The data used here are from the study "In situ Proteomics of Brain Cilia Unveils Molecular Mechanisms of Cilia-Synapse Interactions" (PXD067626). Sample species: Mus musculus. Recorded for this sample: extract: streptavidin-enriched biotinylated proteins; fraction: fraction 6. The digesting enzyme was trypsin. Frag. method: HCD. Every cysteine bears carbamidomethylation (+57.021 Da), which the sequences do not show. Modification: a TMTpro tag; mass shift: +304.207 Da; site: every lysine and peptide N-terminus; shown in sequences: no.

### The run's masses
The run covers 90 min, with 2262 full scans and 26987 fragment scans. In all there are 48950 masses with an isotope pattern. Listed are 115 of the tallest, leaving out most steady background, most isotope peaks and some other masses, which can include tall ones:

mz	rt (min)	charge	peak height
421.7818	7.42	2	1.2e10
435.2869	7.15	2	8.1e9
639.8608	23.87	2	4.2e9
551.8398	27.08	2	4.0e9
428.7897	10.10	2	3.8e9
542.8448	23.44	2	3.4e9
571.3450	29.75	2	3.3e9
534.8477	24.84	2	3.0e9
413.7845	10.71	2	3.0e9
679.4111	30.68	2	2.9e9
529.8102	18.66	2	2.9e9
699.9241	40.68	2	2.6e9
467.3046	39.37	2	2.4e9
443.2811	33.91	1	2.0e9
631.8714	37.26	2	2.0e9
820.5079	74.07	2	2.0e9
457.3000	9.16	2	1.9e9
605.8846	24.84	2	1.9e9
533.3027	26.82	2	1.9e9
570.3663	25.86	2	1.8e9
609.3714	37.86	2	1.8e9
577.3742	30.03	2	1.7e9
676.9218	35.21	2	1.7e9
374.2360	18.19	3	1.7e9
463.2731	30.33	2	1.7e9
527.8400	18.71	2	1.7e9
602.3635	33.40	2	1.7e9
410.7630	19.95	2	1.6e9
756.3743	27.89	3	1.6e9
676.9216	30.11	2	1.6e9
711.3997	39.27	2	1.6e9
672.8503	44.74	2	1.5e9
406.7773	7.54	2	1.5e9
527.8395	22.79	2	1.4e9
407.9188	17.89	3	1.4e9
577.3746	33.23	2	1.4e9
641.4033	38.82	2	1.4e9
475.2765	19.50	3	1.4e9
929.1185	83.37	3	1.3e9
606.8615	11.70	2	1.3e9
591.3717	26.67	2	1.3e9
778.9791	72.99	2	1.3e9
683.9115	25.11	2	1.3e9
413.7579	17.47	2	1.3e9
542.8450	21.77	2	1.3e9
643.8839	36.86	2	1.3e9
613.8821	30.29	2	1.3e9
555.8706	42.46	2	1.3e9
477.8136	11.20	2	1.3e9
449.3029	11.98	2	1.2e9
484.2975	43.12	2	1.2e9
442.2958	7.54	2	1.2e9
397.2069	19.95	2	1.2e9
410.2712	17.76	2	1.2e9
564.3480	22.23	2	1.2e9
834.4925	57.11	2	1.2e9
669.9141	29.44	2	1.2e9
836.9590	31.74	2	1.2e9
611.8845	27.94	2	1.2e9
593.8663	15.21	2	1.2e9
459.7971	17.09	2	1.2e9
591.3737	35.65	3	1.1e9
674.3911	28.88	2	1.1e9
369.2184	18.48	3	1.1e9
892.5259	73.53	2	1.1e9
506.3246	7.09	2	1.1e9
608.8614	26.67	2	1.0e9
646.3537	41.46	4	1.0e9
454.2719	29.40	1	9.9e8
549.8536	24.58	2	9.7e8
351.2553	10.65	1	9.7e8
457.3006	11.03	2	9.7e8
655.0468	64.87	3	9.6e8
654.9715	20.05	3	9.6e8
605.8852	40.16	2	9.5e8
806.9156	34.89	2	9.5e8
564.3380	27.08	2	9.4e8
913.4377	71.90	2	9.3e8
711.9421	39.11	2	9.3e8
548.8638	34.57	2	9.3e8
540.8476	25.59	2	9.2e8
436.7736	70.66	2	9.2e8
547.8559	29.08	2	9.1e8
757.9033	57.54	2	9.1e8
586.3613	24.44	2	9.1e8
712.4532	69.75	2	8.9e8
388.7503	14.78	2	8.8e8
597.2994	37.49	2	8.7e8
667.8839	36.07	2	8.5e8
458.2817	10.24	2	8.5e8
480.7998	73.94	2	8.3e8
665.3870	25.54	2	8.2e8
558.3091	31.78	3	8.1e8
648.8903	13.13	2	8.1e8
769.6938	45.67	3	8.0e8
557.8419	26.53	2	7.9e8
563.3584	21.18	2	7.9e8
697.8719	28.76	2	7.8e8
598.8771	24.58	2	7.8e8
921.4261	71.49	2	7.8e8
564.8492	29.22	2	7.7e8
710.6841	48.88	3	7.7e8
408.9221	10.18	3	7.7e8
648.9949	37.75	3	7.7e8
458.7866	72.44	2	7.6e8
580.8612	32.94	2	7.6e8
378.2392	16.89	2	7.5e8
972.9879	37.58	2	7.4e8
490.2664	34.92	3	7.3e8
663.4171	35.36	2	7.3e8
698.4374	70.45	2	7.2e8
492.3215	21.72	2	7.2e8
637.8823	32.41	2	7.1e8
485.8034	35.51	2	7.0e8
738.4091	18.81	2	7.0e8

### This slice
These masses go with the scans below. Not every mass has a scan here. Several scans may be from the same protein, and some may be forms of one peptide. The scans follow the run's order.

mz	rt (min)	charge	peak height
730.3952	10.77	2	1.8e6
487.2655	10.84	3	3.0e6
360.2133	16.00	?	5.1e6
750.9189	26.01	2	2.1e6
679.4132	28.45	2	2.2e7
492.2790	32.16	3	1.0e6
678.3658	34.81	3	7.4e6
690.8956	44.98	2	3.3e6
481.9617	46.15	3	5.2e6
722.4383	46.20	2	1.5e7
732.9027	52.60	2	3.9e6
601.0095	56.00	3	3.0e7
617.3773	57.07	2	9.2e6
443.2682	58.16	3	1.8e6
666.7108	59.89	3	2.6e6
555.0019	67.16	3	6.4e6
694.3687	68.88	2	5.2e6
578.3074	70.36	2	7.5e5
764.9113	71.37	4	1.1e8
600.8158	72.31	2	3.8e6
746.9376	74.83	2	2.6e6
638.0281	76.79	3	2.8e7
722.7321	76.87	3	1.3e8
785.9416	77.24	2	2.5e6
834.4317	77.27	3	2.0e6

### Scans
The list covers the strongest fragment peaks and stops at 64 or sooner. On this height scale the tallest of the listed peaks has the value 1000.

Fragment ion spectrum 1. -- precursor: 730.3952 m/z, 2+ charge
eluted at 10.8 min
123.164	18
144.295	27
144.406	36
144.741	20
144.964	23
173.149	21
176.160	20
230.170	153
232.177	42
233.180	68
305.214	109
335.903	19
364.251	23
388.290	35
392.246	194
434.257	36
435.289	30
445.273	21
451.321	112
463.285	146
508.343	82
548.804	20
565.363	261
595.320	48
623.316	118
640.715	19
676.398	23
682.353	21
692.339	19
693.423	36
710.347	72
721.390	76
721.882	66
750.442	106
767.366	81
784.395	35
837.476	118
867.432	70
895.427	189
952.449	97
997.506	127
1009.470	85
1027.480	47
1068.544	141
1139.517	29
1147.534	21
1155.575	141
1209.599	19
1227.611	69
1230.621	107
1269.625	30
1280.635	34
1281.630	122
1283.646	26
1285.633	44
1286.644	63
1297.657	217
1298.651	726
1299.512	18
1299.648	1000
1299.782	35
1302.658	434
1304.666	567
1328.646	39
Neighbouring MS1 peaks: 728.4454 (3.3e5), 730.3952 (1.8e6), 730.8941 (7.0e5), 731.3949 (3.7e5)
ID: SACSGQGGK [high]
Protein: DnaJ homolog subfamily A member 2 (Dnaja2, Q9QYJ0)
Fragment ions: 305.214 [whole tag] | 364.251 [a1] | 392.246 [b1] | 435.289 [a2] | 445.273 [b2-H2O] | 451.321 [y1] | 463.285 [b2] | 508.343 [y2] | 565.363 [y3] | 595.320 [a3] | 623.316 [b3] | 676.398 [y4-NH3] | 682.353 [a4] | 692.339 [b4-H2O] | 693.423 [y4] | 710.347 [b4] | 721.390 [precursor-H2O²⁺] | 721.882 [precursor-NH3²⁺] | 750.442 [y5] | 767.366 [b5] | 837.476 [y6] | 867.432 [a6] | 895.427 [b6] | 952.449 [b7] | 997.506 [y7] | 1009.470 [b8] | 1068.544 [y8]

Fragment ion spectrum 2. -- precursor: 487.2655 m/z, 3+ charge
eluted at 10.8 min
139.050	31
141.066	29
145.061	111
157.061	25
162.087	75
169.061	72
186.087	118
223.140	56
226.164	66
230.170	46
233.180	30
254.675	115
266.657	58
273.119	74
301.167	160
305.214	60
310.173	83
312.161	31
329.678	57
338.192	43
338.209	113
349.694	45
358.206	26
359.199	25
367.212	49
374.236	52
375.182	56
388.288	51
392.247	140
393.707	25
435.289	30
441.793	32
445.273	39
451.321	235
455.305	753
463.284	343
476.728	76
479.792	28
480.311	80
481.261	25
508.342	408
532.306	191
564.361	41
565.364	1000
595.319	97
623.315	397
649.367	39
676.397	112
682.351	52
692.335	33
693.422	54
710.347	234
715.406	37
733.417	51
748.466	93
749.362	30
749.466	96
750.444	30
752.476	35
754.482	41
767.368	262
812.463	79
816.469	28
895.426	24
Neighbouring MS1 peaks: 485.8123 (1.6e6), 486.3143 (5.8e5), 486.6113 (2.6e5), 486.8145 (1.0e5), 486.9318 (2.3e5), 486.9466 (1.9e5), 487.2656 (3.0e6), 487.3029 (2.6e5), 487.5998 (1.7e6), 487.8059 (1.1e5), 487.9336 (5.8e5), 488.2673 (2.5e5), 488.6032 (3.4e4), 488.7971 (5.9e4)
The same neutral mass as scan 1, at another charge and at about the same time. The peaks in common include scan 1's b4, b5, b6, y1, y2, y3, y4 and y5.
ID: SACSGQGGK [high]
Protein: DnaJ homolog subfamily A member 2 (Dnaja2, Q9QYJ0)
Fragment ions: 145.061 [int(SG)] | 186.087 [int(GQ)] | 226.164 [y1²⁺] | 254.675 [y2²⁺] | 273.119 [int(SGQ)] | 305.214 [whole tag] | 367.212 [y5-NH3²⁺] | 392.247 [b1] | 435.289 [a2] | 445.273 [b2-H2O] | 451.321 [y1] | 463.284 [b2] | 481.261 [precursor-H2O³⁺] | 508.342 [y2] | 565.364 [y3] | 595.319 [a3] | 623.315 [b3] | 676.397 [y4-NH3] | 682.351 [a4] | 692.335 [b4-H2O] | 693.422 [y4] | 710.347 [b4] | 733.417 [y5-NH3] | 749.362 [b5-H2O] | 750.444 [y5] | 767.368 [b5] | 895.426 [b6]

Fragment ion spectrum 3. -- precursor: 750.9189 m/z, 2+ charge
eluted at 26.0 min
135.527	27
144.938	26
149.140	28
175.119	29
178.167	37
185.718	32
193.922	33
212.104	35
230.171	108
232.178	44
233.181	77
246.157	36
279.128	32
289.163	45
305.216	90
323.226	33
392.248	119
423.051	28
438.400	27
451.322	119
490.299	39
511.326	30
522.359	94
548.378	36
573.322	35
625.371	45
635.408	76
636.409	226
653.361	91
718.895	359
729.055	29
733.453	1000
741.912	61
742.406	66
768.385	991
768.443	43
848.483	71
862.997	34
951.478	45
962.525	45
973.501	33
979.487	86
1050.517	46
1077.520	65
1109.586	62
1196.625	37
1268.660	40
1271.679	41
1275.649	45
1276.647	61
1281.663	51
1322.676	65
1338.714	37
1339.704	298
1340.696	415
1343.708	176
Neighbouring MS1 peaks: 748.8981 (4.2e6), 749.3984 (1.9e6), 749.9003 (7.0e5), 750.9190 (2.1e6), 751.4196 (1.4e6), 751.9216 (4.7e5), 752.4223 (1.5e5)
ID: SFNDPNAK [high]
Protein: Zinc finger RNA-binding protein (Zfr, O88532)
Fragment ions: 212.104 [int(PN)] | 305.216 [whole tag] | 392.248 [b1] | 451.322 [y1] | 511.326 [a2] | 522.359 [y2] | 625.371 [a3] | 636.409 [y3] | 653.361 [b3] | 733.453 [y4] | 741.912 [precursor-H2O²⁺] | 742.406 [precursor-NH3²⁺] | 768.385 [b4] | 848.483 [y5] | 962.525 [y6] | 979.487 [b6] | 1050.517 [b7] | 1109.586 [y7]

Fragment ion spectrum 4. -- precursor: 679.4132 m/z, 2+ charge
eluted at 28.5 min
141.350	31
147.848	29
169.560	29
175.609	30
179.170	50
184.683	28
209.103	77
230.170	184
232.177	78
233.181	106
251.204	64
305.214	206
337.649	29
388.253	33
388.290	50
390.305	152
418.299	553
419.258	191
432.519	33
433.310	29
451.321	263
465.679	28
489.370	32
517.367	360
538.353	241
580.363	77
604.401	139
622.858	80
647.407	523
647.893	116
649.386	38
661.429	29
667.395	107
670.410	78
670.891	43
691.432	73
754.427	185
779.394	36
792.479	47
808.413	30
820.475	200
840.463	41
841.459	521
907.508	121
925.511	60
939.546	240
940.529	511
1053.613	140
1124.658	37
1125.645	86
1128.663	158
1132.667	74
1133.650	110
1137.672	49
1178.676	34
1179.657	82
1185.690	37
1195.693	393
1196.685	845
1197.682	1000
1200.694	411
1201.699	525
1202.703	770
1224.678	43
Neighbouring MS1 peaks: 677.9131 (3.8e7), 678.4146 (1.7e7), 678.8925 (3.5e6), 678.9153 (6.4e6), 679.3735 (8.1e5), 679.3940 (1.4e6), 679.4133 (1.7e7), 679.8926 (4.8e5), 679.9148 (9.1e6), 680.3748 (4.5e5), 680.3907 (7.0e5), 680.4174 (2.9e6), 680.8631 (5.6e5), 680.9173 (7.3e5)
ID: LVSSESK [high]
Protein: Wolframin (Wfs1, P56695)
Fragment ions: 305.214 [whole tag] | 390.305 [a1] | 418.299 [b1] | 433.310 [y1-H2O] | 451.321 [y1] | 489.370 [a2] | 517.367 [b2] | 538.353 [y2] | 604.401 [b3] | 649.386 [y3-H2O] | 667.395 [y3] | 670.410 [precursor-H2O²⁺] | 691.432 [b4] | 754.427 [y4] | 792.479 [a5] | 820.475 [b5] | 841.459 [y5] | 907.508 [b6] | 940.529 [y6]

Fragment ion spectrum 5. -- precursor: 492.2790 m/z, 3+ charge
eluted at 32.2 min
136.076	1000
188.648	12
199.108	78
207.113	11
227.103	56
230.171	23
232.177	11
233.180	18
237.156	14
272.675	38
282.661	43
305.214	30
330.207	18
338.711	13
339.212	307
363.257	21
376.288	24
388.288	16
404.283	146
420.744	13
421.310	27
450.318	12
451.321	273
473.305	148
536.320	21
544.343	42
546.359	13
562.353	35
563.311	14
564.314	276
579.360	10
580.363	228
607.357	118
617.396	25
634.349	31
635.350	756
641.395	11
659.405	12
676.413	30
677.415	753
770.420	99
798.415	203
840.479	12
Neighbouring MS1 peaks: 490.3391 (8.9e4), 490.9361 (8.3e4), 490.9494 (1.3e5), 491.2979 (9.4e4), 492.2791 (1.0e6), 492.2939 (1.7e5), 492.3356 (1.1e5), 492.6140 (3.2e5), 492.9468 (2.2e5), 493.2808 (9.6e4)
ID: VCAYPEK [high]
Protein: WD repeat-containing protein 47 (Wdr47, Q8CGF6)
Fragment ions: 136.076 [imm Y] | 199.108 [int(PE-CO)] | 227.103 [int(PE)] | 305.214 [whole tag] | 330.207 [y3-H2O²⁺] | 339.212 [y3²⁺] | 376.288 [a1] | 404.283 [b1] | 420.744 [y4²⁺] | 451.321 [y1] | 536.320 [a2] | 562.353 [y2-H2O] | 564.314 [b2] | 580.363 [y2] | 607.357 [a3] | 635.350 [b3] | 659.405 [y3-H2O] | 677.415 [y3] | 770.420 [a4] | 798.415 [b4] | 840.479 [y4]

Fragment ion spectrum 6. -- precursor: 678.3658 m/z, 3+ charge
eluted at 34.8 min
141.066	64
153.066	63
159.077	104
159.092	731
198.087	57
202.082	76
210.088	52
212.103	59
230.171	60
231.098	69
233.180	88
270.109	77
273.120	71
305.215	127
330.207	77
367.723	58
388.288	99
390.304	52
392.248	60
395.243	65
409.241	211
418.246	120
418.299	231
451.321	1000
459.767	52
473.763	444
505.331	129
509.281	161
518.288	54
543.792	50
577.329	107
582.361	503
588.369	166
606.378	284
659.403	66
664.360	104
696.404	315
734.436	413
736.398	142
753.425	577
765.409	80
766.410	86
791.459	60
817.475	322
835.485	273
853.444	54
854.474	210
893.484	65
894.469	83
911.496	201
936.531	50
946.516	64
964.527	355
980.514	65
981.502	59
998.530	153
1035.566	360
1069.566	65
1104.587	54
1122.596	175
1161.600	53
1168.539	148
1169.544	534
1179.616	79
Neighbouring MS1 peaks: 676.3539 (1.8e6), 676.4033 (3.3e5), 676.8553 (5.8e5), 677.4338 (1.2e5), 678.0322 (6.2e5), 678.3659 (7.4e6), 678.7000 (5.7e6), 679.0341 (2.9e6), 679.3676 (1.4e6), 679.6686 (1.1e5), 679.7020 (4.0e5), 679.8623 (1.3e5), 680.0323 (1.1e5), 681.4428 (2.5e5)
ID: ISTAGTEASGTGNMK [high]
Protein: Glycogen phosphorylase, muscle form (Pygm, Q9WUB3) (or a close relative)
Fragment ions: 141.066 [int(GT-H2O)] | 159.077 [int(GT)] | 231.098 [int(TE)] | 273.120 [int(TGN)] | 305.215 [whole tag] | 390.304 [a1] | 418.299 [b1] | 451.321 [y1] | 505.331 [b2] | 582.361 [y2] | 588.369 [b3-H2O] | 606.378 [b3] | 659.403 [b4-H2O] | 696.404 [y3] | 734.436 [b5] | 736.398 [y4-NH3] | 753.425 [y4] | 817.475 [b6-H2O] | 835.485 [b6] | 854.474 [y5] | 893.484 [y6-H2O] | 894.469 [y6-NH3] | 911.496 [y6] | 936.531 [a7] | 946.516 [b7-H2O] | 964.527 [b7] | 980.514 [y7-H2O] | 981.502 [y7-NH3] | 998.530 [y7] | 1035.566 [b8] | 1069.566 [y8] | 1104.587 [b9-H2O] | 1122.596 [b9] | 1161.600 [b10-H2O] | 1179.616 [b10]

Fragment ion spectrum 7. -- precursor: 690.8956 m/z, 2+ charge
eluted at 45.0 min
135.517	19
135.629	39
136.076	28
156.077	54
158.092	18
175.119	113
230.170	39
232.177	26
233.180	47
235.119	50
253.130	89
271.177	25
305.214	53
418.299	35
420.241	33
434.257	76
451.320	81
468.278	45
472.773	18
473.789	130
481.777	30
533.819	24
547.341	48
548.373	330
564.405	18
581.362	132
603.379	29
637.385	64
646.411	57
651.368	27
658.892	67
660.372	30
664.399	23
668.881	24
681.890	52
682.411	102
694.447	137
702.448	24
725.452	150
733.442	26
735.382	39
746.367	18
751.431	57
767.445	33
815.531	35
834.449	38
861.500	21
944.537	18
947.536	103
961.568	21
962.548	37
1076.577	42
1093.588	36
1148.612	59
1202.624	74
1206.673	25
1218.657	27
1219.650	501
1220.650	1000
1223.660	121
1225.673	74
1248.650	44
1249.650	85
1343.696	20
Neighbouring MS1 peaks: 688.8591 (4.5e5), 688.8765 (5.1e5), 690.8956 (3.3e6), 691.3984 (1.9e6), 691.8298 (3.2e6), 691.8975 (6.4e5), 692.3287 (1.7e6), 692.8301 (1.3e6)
ID: ELVSQTMIR [high]
Protein: Ryanodine receptor 3 (Ryr3, A2AGL3)
Fragment ions: 158.092 [y1-NH3] | 175.119 [y1] | 271.177 [y2-NH3] | 305.214 [whole tag] | 434.257 [b1] | 547.341 [b2] | 646.411 [b3] | 681.890 [precursor-H2O²⁺] | 733.442 [b4] | 735.382 [y6] | 834.449 [y7] | 861.500 [b5] | 944.537 [b6-H2O] | 947.536 [y8] | 962.548 [b6] | 1093.588 [b7] | 1206.673 [b8]

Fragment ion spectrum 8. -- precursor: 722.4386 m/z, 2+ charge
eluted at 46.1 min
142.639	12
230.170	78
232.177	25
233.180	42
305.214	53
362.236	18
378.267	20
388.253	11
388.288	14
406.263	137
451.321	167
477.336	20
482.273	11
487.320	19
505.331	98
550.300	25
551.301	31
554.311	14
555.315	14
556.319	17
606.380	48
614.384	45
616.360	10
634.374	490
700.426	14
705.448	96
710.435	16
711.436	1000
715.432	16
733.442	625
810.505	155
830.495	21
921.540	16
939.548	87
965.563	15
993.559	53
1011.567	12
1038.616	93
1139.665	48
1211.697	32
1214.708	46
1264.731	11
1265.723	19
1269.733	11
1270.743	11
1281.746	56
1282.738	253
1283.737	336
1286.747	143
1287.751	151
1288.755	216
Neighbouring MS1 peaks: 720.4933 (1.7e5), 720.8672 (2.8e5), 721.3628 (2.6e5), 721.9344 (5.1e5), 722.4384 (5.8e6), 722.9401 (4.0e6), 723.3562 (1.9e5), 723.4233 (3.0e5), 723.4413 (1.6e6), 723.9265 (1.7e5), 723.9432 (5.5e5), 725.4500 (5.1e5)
ID: TVEVPYK [high]
Protein: GMP reductase 1 (Gmpr, Q9DCZ1)
Fragment ions: 305.214 [whole tag] | 378.267 [a1] | 406.263 [b1] | 451.321 [y1] | 477.336 [a2] | 487.320 [b2-H2O] | 505.331 [b2] | 606.380 [a3] | 614.384 [y2] | 616.360 [b3-H2O] | 634.374 [b3] | 705.448 [a4] | 711.436 [y3] | 715.432 [b4-H2O] | 733.442 [b4] | 810.505 [y4] | 830.495 [b5] | 921.540 [y5-H2O] | 939.548 [y5] | 965.563 [a6] | 993.559 [b6] | 1038.616 [y6]

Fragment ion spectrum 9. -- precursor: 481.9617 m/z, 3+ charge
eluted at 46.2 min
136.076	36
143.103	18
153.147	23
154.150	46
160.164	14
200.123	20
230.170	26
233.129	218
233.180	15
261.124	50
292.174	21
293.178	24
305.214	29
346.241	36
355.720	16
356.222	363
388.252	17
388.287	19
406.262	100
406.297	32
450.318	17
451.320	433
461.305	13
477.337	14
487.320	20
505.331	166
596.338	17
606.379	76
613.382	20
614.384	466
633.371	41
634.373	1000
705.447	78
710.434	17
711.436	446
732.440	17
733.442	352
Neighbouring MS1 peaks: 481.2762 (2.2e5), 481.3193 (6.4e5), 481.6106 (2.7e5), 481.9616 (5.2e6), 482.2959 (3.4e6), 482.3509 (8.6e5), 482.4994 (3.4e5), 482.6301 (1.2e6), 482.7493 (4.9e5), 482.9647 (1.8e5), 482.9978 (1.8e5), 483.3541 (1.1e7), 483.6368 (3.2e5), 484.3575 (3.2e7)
The same neutral mass as scan 8, in a different charge state and at about the same time. Shared peaks include that scan's b1, b2, b3, b4, y1, y2 and y3.
ID: TVEVPYK [high]
Protein: GMP reductase 1 (Gmpr, Q9DCZ1)
Fragment ions: 136.076 [imm Y] | 233.129 [int(PY-CO)] | 261.124 [int(PY)] | 305.214 [whole tag] | 356.222 [y3²⁺] | 406.262 [b1] | 451.320 [y1] | 477.337 [a2] | 487.320 [b2-H2O] | 505.331 [b2] | 606.379 [a3] | 614.384 [y2] | 634.373 [b3] | 705.447 [a4] | 711.436 [y3] | 733.442 [b4]

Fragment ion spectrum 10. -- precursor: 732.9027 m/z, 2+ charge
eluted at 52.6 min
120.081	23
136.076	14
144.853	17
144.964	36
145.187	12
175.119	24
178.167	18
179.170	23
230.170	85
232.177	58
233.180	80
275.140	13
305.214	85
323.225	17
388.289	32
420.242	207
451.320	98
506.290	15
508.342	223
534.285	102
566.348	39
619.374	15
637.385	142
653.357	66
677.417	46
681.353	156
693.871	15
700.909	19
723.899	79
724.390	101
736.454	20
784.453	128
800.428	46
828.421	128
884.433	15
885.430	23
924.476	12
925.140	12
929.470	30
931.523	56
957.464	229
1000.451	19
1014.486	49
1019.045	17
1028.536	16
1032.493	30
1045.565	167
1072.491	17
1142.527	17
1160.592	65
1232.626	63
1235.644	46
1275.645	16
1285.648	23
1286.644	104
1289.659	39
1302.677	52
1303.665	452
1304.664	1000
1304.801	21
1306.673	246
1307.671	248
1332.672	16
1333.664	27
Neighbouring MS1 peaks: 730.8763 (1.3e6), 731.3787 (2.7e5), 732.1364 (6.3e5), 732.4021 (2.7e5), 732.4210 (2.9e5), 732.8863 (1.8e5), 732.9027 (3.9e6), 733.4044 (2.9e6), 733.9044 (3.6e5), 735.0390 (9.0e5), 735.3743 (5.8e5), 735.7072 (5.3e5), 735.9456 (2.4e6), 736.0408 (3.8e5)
ID: DNFFEGK [high]
Protein: Glycogen phosphorylase, muscle form (Pygm, Q9WUB3) (or a close relative)
Fragment ions: 120.081 [imm F] | 305.214 [whole tag] | 420.242 [b1] | 451.320 [y1] | 506.290 [a2] | 508.342 [y2] | 534.285 [b2] | 619.374 [y3-H2O] | 637.385 [y3] | 653.357 [a3] | 681.353 [b3] | 723.899 [precursor-H2O²⁺] | 724.390 [precursor-NH3²⁺] | 784.453 [y4] | 800.428 [a4] | 828.421 [b4] | 929.470 [a5] | 931.523 [y5] | 957.464 [b5] | 1014.486 [b6] | 1028.536 [y6-NH3] | 1045.565 [y6]

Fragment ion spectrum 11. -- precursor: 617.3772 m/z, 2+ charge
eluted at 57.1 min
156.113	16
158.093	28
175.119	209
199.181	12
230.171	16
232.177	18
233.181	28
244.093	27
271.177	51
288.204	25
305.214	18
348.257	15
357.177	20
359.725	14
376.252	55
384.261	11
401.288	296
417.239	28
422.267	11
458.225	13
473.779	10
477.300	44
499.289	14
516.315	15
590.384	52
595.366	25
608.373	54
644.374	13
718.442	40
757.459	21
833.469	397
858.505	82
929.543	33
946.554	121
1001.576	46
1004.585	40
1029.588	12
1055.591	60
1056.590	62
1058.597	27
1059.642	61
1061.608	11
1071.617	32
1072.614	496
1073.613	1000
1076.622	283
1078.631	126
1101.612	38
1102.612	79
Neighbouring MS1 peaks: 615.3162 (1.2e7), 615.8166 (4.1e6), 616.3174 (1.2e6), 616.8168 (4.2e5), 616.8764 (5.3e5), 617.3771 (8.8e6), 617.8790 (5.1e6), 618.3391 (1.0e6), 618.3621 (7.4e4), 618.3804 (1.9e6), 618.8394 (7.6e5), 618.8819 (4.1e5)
ID: ATLQDIIR [high]
Protein: Glycogen phosphorylase, muscle form (Pygm, Q9WUB3) (or a close relative)
Fragment ions: 158.093 [y1-NH3] | 175.119 [y1] | 271.177 [y2-NH3] | 288.204 [y2] | 305.214 [whole tag] | 348.257 [a1] | 357.177 [int(LQD)] | 376.252 [b1] | 384.261 [y3-NH3] | 401.288 [y3] | 458.225 [int(TLQD)] | 477.300 [b2] | 499.289 [y4-NH3] | 516.315 [y4] | 590.384 [b3] | 608.373 [precursor-H2O²⁺] | 644.374 [y5] | 718.442 [b4] | 757.459 [y6] | 833.469 [b5] | 858.505 [y7] | 946.554 [b6] | 1059.642 [b7]

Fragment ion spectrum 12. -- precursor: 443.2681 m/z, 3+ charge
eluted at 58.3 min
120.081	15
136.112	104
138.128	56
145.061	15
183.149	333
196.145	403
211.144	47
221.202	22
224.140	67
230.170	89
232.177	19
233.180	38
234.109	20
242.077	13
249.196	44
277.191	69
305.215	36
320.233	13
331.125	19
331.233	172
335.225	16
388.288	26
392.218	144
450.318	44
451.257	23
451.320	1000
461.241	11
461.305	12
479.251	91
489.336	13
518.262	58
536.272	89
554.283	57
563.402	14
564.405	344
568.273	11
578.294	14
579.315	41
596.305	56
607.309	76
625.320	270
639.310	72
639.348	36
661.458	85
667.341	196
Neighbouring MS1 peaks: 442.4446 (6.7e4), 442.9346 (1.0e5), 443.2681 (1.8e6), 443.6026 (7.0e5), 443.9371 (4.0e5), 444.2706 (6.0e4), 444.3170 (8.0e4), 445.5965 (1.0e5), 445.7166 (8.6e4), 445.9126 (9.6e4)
ID: M(+15.99)GGTLPK [very low] or M(+15.99)GGTPLK [very low]
Protein: Glycine N-acyltransferase-like protein Keg1 (Keg1, Q9DCY0), if the peptide is right
Fragment ions for the leading candidate: 305.215 [whole tag] | 331.233 [y3²⁺] | 451.320 [y1] | 639.348 [a4] | 661.458 [y3] | 667.341 [b4]

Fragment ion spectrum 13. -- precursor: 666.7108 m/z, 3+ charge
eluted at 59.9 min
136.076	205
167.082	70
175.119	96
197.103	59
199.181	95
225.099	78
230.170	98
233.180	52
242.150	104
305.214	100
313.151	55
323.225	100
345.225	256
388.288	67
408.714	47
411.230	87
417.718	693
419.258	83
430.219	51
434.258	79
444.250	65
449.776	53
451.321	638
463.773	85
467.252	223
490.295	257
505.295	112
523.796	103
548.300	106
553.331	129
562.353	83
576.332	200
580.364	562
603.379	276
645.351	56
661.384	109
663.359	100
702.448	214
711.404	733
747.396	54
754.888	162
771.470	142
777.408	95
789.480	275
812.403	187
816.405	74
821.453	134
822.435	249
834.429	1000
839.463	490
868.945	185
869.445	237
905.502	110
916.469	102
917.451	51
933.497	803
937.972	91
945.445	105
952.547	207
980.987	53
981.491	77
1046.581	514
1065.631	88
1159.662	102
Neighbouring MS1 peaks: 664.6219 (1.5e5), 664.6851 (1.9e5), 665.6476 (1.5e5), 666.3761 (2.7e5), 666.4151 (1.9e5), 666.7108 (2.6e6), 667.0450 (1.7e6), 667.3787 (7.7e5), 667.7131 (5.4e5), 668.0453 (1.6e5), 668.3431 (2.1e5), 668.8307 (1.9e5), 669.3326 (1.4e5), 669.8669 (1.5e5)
ID: EAASNGVLIQMEK [high]
Protein: Cerebellin-1 (Cbln1, Q9R171)
Fragment ions: 242.150 [int(IQ)] | 305.214 [whole tag] | 411.230 [y4-H2O²⁺] | 434.258 [b1] | 451.321 [y1] | 505.295 [b2] | 562.353 [y2-H2O] | 576.332 [b3] | 580.364 [y2] | 645.351 [b4-H2O] | 663.359 [b4] | 711.404 [y3] | 777.408 [b5] | 821.453 [y4-H2O] | 822.435 [y4-NH3] | 834.429 [b6] | 839.463 [y4] | 905.502 [a7] | 916.469 [b7-NH3] | 933.497 [b7] | 952.547 [y5] | 1046.581 [b8] | 1065.631 [y6] | 1159.662 [b9]

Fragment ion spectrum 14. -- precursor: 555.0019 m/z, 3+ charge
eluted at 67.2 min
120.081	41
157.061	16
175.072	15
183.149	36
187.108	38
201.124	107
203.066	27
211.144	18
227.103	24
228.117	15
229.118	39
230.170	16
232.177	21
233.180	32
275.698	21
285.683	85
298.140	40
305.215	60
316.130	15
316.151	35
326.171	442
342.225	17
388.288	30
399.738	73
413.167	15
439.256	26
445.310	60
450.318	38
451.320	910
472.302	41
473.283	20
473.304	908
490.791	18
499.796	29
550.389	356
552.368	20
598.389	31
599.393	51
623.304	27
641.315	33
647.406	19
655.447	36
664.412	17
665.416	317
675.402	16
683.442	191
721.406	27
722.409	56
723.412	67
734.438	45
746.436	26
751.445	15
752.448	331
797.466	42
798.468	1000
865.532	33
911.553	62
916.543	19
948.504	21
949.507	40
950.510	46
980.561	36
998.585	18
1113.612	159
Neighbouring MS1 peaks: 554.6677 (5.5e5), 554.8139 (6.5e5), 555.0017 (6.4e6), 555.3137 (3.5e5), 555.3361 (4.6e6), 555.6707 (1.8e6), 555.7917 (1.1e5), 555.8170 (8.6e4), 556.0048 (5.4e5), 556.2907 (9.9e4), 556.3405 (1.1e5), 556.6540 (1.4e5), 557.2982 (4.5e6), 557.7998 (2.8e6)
ID: PAPLDLSDVK [high]
Protein: Ryanodine receptor 3 (Ryr3, A2AGL3)
Fragment ions: 175.072 [int(SD-CO)] | 183.149 [int(PL-CO)] | 201.124 [int(LS)] | 203.066 [int(SD)] | 211.144 [int(PL)] | 229.118 [int(LD)] | 275.698 [y2²⁺] | 298.140 [int(DLS-H2O)] | 305.215 [whole tag] | 316.151 [int(DLS)] | 326.171 [int(PLD)] | 439.256 [int(PLDL)] | 445.310 [a2] | 451.320 [y1] | 473.304 [b2] | 550.389 [y2] | 641.315 [int(PLDLSD)] | 647.406 [y3-H2O] | 655.447 [a4] | 665.416 [y3] | 683.442 [b4] | 734.438 [y4-H2O] | 752.448 [y4] | 798.468 [b5] | 865.532 [y5] | 911.553 [b6] | 980.561 [y6] | 998.585 [b7] | 1113.612 [b8]

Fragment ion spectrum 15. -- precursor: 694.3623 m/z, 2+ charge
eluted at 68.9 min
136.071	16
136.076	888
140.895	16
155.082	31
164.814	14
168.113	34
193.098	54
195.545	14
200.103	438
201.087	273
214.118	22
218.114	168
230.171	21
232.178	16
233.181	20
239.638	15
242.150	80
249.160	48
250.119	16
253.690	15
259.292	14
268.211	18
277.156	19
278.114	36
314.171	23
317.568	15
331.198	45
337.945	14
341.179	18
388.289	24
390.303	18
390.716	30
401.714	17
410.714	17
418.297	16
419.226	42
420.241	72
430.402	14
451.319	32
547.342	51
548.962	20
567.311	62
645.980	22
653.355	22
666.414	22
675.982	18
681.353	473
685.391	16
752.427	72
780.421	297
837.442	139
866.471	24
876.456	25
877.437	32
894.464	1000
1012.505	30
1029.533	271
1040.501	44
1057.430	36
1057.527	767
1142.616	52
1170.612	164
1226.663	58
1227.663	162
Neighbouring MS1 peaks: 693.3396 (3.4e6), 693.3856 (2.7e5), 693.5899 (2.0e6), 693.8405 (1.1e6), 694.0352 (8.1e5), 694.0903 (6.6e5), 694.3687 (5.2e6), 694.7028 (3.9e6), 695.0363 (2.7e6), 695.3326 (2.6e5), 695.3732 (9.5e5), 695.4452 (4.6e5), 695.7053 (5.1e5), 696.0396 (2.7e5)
ID: DFNVGGYIQA [high]
Protein: Glycogen phosphorylase, muscle form (Pygm, Q9WUB3)
Fragment ions: 136.076 [imm Y] | 200.103 [y2-H2O] | 201.087 [y2-NH3] | 214.118 [int(NV)] | 218.114 [y2] | 242.150 [int(IQ)] | 249.160 [int(YI-CO)] | 277.156 [int(YI)] | 278.114 [int(GGY)] | 314.171 [y3-NH3] | 331.198 [y3] | 420.241 [b1] | 567.311 [b2] | 653.355 [a3] | 681.353 [b3] | 752.427 [a4] | 780.421 [b4] | 837.442 [b5] | 866.471 [a6] | 876.456 [b6-H2O] | 877.437 [b6-NH3] | 894.464 [b6] | 1029.533 [a7] | 1040.501 [b7-NH3] | 1057.527 [b7] | 1142.616 [a8] | 1170.612 [b8]

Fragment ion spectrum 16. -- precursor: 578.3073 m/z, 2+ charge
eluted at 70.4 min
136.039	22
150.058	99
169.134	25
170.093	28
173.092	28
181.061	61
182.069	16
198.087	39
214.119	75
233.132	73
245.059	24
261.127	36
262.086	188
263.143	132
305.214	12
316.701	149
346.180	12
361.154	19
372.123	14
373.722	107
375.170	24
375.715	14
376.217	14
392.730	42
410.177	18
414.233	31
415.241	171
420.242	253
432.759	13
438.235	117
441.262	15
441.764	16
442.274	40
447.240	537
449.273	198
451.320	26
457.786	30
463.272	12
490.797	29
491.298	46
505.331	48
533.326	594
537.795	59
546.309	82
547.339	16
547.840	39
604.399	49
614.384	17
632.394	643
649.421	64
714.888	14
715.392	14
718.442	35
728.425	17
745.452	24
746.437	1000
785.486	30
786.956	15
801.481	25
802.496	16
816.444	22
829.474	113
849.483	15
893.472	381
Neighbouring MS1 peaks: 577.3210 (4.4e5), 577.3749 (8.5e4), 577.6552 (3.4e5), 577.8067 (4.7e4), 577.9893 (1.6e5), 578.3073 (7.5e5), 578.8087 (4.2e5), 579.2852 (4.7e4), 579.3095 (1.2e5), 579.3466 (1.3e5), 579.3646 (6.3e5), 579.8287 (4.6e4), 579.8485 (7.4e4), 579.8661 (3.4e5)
ID: DIVNM(+15.99)LM [high]
Protein: Glycogen phosphorylase, muscle form (Pygm, Q9WUB3)
Fragment ions: 150.058 [y1] | 214.119 [int(VN)] | 233.132 [int(M(+15.99)L-CO)] | 261.127 [int(M(+15.99)L)] | 262.086 [int(NM(+15.99))] | 263.143 [y2] | 305.214 [whole tag] | 346.180 [y3-CH4SO] | 361.154 [int(VNM(+15.99))] | 375.170 [int(NM(+15.99)L)] | 410.177 [y3] | 420.242 [b1] | 505.331 [a2] | 533.326 [b2] | 546.309 [precursor-CH4SO²⁺] | 604.399 [a3] | 614.384 [b3-H2O] | 632.394 [b3] | 718.442 [a4] | 728.425 [b4-H2O] | 746.437 [b4] | 829.474 [b5-CH4SO] | 893.472 [b5]

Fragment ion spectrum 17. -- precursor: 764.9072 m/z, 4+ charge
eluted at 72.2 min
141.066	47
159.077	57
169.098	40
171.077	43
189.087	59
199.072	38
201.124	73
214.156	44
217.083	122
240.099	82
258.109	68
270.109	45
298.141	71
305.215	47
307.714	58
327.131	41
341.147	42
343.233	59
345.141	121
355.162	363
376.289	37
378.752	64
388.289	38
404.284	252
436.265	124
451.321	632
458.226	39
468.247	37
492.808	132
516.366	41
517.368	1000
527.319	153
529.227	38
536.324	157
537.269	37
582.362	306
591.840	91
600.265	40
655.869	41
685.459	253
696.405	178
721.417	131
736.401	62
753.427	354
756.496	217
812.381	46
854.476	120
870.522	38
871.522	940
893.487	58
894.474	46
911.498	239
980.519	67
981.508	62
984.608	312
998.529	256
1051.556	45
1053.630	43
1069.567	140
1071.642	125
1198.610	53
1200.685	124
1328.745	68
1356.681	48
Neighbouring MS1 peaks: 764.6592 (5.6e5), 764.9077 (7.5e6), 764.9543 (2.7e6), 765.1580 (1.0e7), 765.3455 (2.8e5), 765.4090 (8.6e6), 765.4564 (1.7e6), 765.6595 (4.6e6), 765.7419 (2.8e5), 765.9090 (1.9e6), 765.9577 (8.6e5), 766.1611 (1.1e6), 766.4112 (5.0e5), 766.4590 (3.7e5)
Against scan 6, the neutral mass is about 1023.52 Da heavier. Recurring here: scan 6's y1, y2, y3, y4, y5, y6, y7 and y8.
ID: VIPAADLSEQISTAGTEASGTGNMK [high]
Protein: Glycogen phosphorylase, muscle form (Pygm, Q9WUB3)
Fragment ions: 141.066 [int(GT-H2O)] | 159.077 [int(GT)] | 169.098 [int(PA)] | 171.077 [int(ST-H2O)] | 189.087 [int(ST)] | 199.072 [int(SE-H2O)] | 201.124 [int(LS)] | 217.083 [int(SE)] | 240.099 [int(EQ-H2O)] | 258.109 [int(EQ)] | 305.215 [whole tag] | 327.131 [int(SEQ-H2O)] | 345.141 [int(SEQ)] | 355.162 [int(PAAD)] | 376.289 [a1] | 404.284 [b1] | 451.321 [y1] | 458.226 [int(LSEQ)] | 468.247 [int(PAADL)] | 517.368 [b2] | 582.362 [y2] | 685.459 [b4] | 696.405 [y3] | 736.401 [y4-NH3] | 753.427 [y4] | 756.496 [b5] | 854.476 [y5] | 871.522 [b6] | 893.487 [y6-H2O] | 894.474 [y6-NH3] | 911.498 [y6] | 980.519 [y7-H2O] | 981.508 [y7-NH3] | 984.608 [b7] | 998.529 [y7] | 1051.556 [y8-H2O] | 1053.630 [b8-H2O] | 1069.567 [y8] | 1071.642 [b8] | 1198.610 [y9] | 1200.685 [b9] | 1328.745 [b10] | 1356.681 [y11]

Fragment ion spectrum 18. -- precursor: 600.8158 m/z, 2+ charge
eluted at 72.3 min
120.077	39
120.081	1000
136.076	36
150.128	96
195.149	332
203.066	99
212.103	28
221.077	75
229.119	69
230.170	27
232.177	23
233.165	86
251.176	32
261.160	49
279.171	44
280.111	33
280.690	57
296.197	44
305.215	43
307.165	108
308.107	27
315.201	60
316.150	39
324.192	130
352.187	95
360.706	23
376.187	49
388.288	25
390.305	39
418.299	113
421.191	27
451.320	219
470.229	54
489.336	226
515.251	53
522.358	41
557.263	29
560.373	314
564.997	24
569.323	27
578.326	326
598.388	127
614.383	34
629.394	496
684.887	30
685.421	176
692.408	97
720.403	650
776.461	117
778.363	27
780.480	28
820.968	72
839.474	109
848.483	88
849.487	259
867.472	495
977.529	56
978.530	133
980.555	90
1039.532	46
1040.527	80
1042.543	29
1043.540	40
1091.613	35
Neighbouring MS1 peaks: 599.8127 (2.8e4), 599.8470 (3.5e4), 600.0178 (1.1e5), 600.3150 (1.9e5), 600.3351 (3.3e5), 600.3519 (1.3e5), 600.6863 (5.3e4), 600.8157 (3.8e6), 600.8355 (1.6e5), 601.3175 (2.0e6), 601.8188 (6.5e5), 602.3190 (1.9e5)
ID: LAACFLDS [high]
Protein: Glycogen phosphorylase, muscle form (Pygm, Q9WUB3) (or a close relative)
Fragment ions: 120.081 [imm F] | 203.066 [y2-H2O] | 221.077 [y2] | 229.119 [int(LD)] | 233.165 [int(FL-CO)] | 261.160 [int(FL)] | 280.111 [int(CF-CO)] | 305.215 [whole tag] | 308.107 [int(CF)] | 316.150 [y3-H2O] | 376.187 [int(FLD)] | 390.305 [a1] | 418.299 [b1] | 421.191 [int(CFL)] | 489.336 [b2] | 560.373 [b3] | 692.408 [a4] | 720.403 [b4] | 839.474 [a5] | 867.472 [b5] | 980.555 [b6]

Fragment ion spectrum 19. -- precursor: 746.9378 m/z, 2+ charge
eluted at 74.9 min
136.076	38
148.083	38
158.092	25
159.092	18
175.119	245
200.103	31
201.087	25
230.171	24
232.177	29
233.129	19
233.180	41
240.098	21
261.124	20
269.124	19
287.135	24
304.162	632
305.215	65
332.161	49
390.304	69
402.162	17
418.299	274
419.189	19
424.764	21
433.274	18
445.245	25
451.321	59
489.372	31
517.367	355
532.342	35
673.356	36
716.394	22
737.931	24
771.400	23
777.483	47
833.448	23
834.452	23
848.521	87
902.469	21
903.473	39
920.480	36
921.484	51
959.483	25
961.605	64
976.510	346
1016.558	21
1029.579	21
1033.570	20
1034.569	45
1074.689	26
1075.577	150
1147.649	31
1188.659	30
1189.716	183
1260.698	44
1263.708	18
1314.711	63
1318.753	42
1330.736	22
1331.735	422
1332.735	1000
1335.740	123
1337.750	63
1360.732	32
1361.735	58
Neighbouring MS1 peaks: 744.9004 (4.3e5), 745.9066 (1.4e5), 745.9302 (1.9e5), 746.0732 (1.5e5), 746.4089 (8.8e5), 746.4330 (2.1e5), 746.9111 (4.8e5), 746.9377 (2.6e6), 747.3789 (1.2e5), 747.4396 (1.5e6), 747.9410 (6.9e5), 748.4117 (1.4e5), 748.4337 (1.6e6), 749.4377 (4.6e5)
ID: LVPYALLDER [high]
Protein: Ryanodine receptor 3 (Ryr3, A2AGL3)
Fragment ions: 136.076 [imm Y] | 158.092 [y1-NH3] | 175.119 [y1] | 233.129 [int(PY-CO)] | 261.124 [int(PY)] | 287.135 [y2-NH3] | 304.162 [y2] | 305.215 [whole tag] | 332.161 [int(PYA)] | 390.304 [a1] | 402.162 [y3-NH3] | 418.299 [b1] | 419.189 [y3] | 445.245 [int(PYAL)] | 489.372 [a2] | 517.367 [b2] | 673.356 [int(PYALLD)] | 716.394 [y6] | 737.931 [precursor-H2O²⁺] | 777.483 [b4] | 848.521 [b5] | 959.483 [y8-NH3] | 961.605 [b6] | 976.510 [y8] | 1074.689 [b7] | 1075.577 [y9] | 1189.716 [b8] | 1318.753 [b9]

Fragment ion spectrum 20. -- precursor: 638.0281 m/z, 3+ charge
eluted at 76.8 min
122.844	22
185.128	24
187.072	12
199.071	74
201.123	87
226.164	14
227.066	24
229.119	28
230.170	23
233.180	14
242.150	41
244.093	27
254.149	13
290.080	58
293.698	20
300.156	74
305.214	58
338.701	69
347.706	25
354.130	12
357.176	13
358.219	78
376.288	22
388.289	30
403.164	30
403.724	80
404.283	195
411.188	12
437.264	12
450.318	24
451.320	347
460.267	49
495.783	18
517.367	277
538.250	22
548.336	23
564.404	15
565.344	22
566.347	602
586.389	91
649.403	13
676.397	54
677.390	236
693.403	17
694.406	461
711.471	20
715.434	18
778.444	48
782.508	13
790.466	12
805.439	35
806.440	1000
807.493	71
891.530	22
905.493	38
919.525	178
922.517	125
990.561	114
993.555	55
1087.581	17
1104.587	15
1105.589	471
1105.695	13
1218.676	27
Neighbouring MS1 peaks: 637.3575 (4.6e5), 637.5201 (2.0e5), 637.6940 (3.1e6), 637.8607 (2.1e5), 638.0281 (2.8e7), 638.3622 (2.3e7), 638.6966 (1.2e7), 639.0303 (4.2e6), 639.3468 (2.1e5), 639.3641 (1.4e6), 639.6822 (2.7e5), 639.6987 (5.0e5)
ID: VLCELADLQDK [high]
Protein: T-complex protein 1 subunit alpha (Tcp1, P11983)
Fragment ions: 185.128 [int(LA)] | 187.072 [int(AD)] | 201.123 [int(DL-CO)] | 226.164 [y1²⁺] | 229.119 [int(DL)] | 242.150 [int(LQ)] | 244.093 [int(QD)] | 290.080 [int(CE)] | 300.156 [int(LAD)] | 305.214 [whole tag] | 338.701 [y3-H2O²⁺] | 347.706 [y3²⁺] | 357.176 [int(DLQ)] | 376.288 [a1] | 403.164 [int(LCE)] | 404.283 [b1] | 451.320 [y1] | 517.367 [b2] | 548.336 [y2-H2O] | 566.347 [y2] | 649.403 [a3] | 676.397 [y3-H2O] | 694.406 [y3] | 778.444 [a4] | 790.466 [y4-NH3] | 806.440 [b4] | 807.493 [y4] | 891.530 [a5] | 905.493 [y5-NH3] | 919.525 [b5] | 922.517 [y5] | 990.561 [b6] | 993.555 [y6] | 1087.581 [b7-H2O] | 1105.589 [b7] | 1218.676 [b8]

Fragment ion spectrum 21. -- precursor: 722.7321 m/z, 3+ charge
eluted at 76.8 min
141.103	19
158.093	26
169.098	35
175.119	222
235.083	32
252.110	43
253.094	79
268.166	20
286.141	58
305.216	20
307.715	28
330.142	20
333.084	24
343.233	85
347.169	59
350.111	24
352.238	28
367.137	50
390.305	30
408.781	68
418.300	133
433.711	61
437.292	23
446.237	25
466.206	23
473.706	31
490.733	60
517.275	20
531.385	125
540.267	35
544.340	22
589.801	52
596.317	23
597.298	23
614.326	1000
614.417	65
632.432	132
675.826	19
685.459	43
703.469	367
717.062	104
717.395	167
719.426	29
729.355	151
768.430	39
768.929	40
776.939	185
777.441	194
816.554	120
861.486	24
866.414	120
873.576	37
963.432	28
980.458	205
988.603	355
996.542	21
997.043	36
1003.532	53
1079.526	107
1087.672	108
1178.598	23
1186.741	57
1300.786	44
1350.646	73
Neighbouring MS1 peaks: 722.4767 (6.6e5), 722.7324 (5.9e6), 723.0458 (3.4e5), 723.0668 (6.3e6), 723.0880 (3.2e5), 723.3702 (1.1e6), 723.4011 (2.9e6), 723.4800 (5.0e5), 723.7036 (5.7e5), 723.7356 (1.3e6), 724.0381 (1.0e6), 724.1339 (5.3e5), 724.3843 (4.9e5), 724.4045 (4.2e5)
ID: LITAIGDVVNHDPAVGDR [high]
Protein: Glycogen phosphorylase, muscle form (Pygm, Q9WUB3)
Fragment ions: 141.103 [int(PA-CO)] | 158.093 [y1-NH3] | 169.098 [int(PA)] | 175.119 [y1] | 252.110 [int(NH)] | 253.094 [int(HD)] | 268.166 [int(PAV)] | 286.141 [int(IGD)] | 305.216 [whole tag] | 330.142 [y3-NH3] | 347.169 [y3] | 367.137 [int(NHD)] | 390.305 [a1] | 418.300 [b1] | 433.711 [y8²⁺] | 446.237 [y4] | 466.206 [int(VNHD)] | 490.733 [y9²⁺] | 517.275 [y5] | 531.385 [b2] | 540.267 [y10²⁺] | 589.801 [y11²⁺] | 596.317 [y6-H2O] | 597.298 [y6-NH3] | 614.326 [y6] | 614.417 [b3-H2O] | 632.432 [b3] | 675.826 [y13²⁺] | 685.459 [b4-H2O] | 703.469 [b4] | 717.062 [precursor-NH3³⁺] | 717.395 [precursor-NH3³⁺ 13C] | 719.426 [b11²⁺] | 729.355 [y7] | 768.430 [b12-NH3²⁺] | 768.929 [b12-NH3²⁺ 13C] | 776.939 [b12²⁺] | 777.441 [b12²⁺ 13C] | 816.554 [b5] | 866.414 [y8] | 873.576 [b6] | 963.432 [y9-NH3] | 980.458 [y9] | 988.603 [b7] | 996.542 [b17²⁺] | 997.043 [b17²⁺ 13C] | 1079.526 [y10] | 1087.672 [b8] | 1178.598 [y11] | 1186.741 [b9] | 1300.786 [b10] | 1350.646 [y13]

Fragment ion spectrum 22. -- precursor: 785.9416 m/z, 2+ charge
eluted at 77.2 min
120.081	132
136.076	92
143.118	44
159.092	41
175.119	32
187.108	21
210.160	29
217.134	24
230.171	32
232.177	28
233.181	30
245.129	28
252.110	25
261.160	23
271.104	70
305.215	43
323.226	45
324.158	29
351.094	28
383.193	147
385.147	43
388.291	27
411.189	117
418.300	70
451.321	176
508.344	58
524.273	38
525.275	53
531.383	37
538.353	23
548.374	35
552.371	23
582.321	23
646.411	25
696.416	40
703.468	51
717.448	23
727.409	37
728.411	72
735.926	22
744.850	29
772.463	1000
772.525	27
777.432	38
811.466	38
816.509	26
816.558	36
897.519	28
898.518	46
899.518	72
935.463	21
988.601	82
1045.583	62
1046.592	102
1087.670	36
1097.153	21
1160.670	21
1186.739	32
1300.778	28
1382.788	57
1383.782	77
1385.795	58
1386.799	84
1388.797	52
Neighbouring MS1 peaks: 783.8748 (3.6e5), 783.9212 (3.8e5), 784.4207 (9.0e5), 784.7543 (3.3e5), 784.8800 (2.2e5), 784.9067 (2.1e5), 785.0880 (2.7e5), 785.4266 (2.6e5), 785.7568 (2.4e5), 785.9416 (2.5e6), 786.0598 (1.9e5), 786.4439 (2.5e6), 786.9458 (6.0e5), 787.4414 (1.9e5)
Against scan 21, this peptide measures about 595.31 Da lighter. The peaks in common include scan 21's b1, b2, b4, b5, b7, b8, b9 and b10. Moved by the same mass: scan 21's y8 to 271.104 (y2 here), y9 to 385.147 (y3 here).
ID: LITAIGDVVNHD [fairly high]
Protein: Glycogen phosphorylase, muscle form (Pygm, Q9WUB3)
Fragment ions: 271.104 [y2] | 305.215 [whole tag] | 385.147 [y3] | 418.300 [b1] | 531.383 [b2] | 703.468 [b4] | 777.432 [precursor-NH3²⁺] | 816.558 [b5] | 988.601 [b7] | 1087.670 [b8] | 1186.739 [b9] | 1300.778 [b10]

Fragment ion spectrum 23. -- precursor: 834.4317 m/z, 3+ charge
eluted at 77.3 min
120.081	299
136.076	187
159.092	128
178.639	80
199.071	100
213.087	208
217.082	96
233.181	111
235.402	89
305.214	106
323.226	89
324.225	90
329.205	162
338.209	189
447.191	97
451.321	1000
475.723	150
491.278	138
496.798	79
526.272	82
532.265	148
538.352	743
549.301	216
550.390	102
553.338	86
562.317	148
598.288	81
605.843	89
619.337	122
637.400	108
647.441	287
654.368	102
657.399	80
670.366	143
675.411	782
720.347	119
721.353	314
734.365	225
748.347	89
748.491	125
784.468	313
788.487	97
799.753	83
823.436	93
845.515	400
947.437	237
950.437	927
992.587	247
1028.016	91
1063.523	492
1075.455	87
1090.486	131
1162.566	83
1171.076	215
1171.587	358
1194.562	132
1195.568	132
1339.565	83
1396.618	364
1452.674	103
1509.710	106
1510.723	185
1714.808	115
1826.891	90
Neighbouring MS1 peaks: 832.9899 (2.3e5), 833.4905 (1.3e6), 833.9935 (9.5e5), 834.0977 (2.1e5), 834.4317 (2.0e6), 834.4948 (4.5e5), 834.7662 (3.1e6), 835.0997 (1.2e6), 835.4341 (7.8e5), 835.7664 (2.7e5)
ID: GEAGDTDIMSDLFGIHSK [high]
Protein: Ryanodine receptor 3 (Ryr3, A2AGL3)
Fragment ions: 120.081 [imm F] | 199.071 [int(DT-H2O)] | 217.082 [int(DT)] | 305.214 [whole tag] | 329.205 [y3-H2O²⁺] | 338.209 [y3²⁺] | 447.191 [int(DIMS)] | 451.321 [y1] | 491.278 [b2] | 496.798 [y6²⁺] | 538.352 [y2] | 553.338 [y7²⁺] | 562.317 [b3] | 619.337 [b4] | 654.368 [y9²⁺] | 657.399 [y3-H2O] | 675.411 [y3] | 734.365 [b5] | 845.515 [y5] | 950.437 [b7] | 992.587 [y6] | 1063.523 [b8] | 1194.562 [b9] | 1195.568 [b9 13C] | 1396.618 [b11] | 1509.710 [b12] | 1510.723 [b12 13C] | 1826.891 [b15]

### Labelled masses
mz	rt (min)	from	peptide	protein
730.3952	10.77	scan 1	SACSGQGGK	Dnaja2
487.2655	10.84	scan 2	SACSGQGGK	Dnaja2
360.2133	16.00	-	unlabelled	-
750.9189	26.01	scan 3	SFNDPNAK	Zfr
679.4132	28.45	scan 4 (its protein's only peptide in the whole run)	LVSSESK	Wfs1 (rests on one peptide)
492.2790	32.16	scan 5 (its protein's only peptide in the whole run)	VCAYPEK	Wdr47 (rests on one peptide)
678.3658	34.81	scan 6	ISTAGTEASGTGNMK	Pygm (or a close relative)
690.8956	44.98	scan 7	ELVSQTMIR	Ryr3
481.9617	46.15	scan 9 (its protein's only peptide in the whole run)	TVEVPYK	Gmpr (rests on one peptide)
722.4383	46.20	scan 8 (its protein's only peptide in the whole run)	TVEVPYK	Gmpr (rests on one peptide)
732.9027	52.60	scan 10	DNFFEGK	Pygm (or a close relative)
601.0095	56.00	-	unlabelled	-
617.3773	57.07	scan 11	ATLQDIIR	Pygm (or a close relative)
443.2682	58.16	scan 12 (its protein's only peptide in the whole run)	M(+15.99)GGTLPK (only a guess)	Keg1, if the peptide is right (rests on one peptide)
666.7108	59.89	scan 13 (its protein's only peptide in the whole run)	EAASNGVLIQMEK	Cbln1 (rests on one peptide)
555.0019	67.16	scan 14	PAPLDLSDVK	Ryr3
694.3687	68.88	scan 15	DFNVGGYIQA	Pygm
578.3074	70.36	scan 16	DIVNM(+15.99)LM	Pygm
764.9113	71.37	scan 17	VIPAADLSEQISTAGTEASGTGNMK	Pygm
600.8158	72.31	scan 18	LAACFLDS	Pygm (or a close relative)
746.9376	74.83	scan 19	LVPYALLDER	Ryr3
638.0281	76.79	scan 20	VLCELADLQDK	Tcp1
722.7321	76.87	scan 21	LITAIGDVVNHDPAVGDR	Pygm
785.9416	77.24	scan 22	LITAIGDVVNHD	Pygm
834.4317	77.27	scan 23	GEAGDTDIMSDLFGIHSK	Ryr3

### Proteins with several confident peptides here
- Scans 6, 10, 11, 15, 16, 17, 18, 21 and 22: 9 peptides of Glycogen phosphorylase, muscle form (Pygm, Q9WUB3). These scans cover residues 140-147, 257-266, 284-290, 303-310, 623-640, 657-681 and 761-767 of its 842 residues. 4 of the peptides could also come from a close relative.
- Scans 7, 14, 19 and 23: 4 peptides of Ryanodine receptor 3 (Ryr3, A2AGL3). These scans cover residues 965-974, 1019-1028, 1957-1965 and 4263-4280 of its 4863 residues.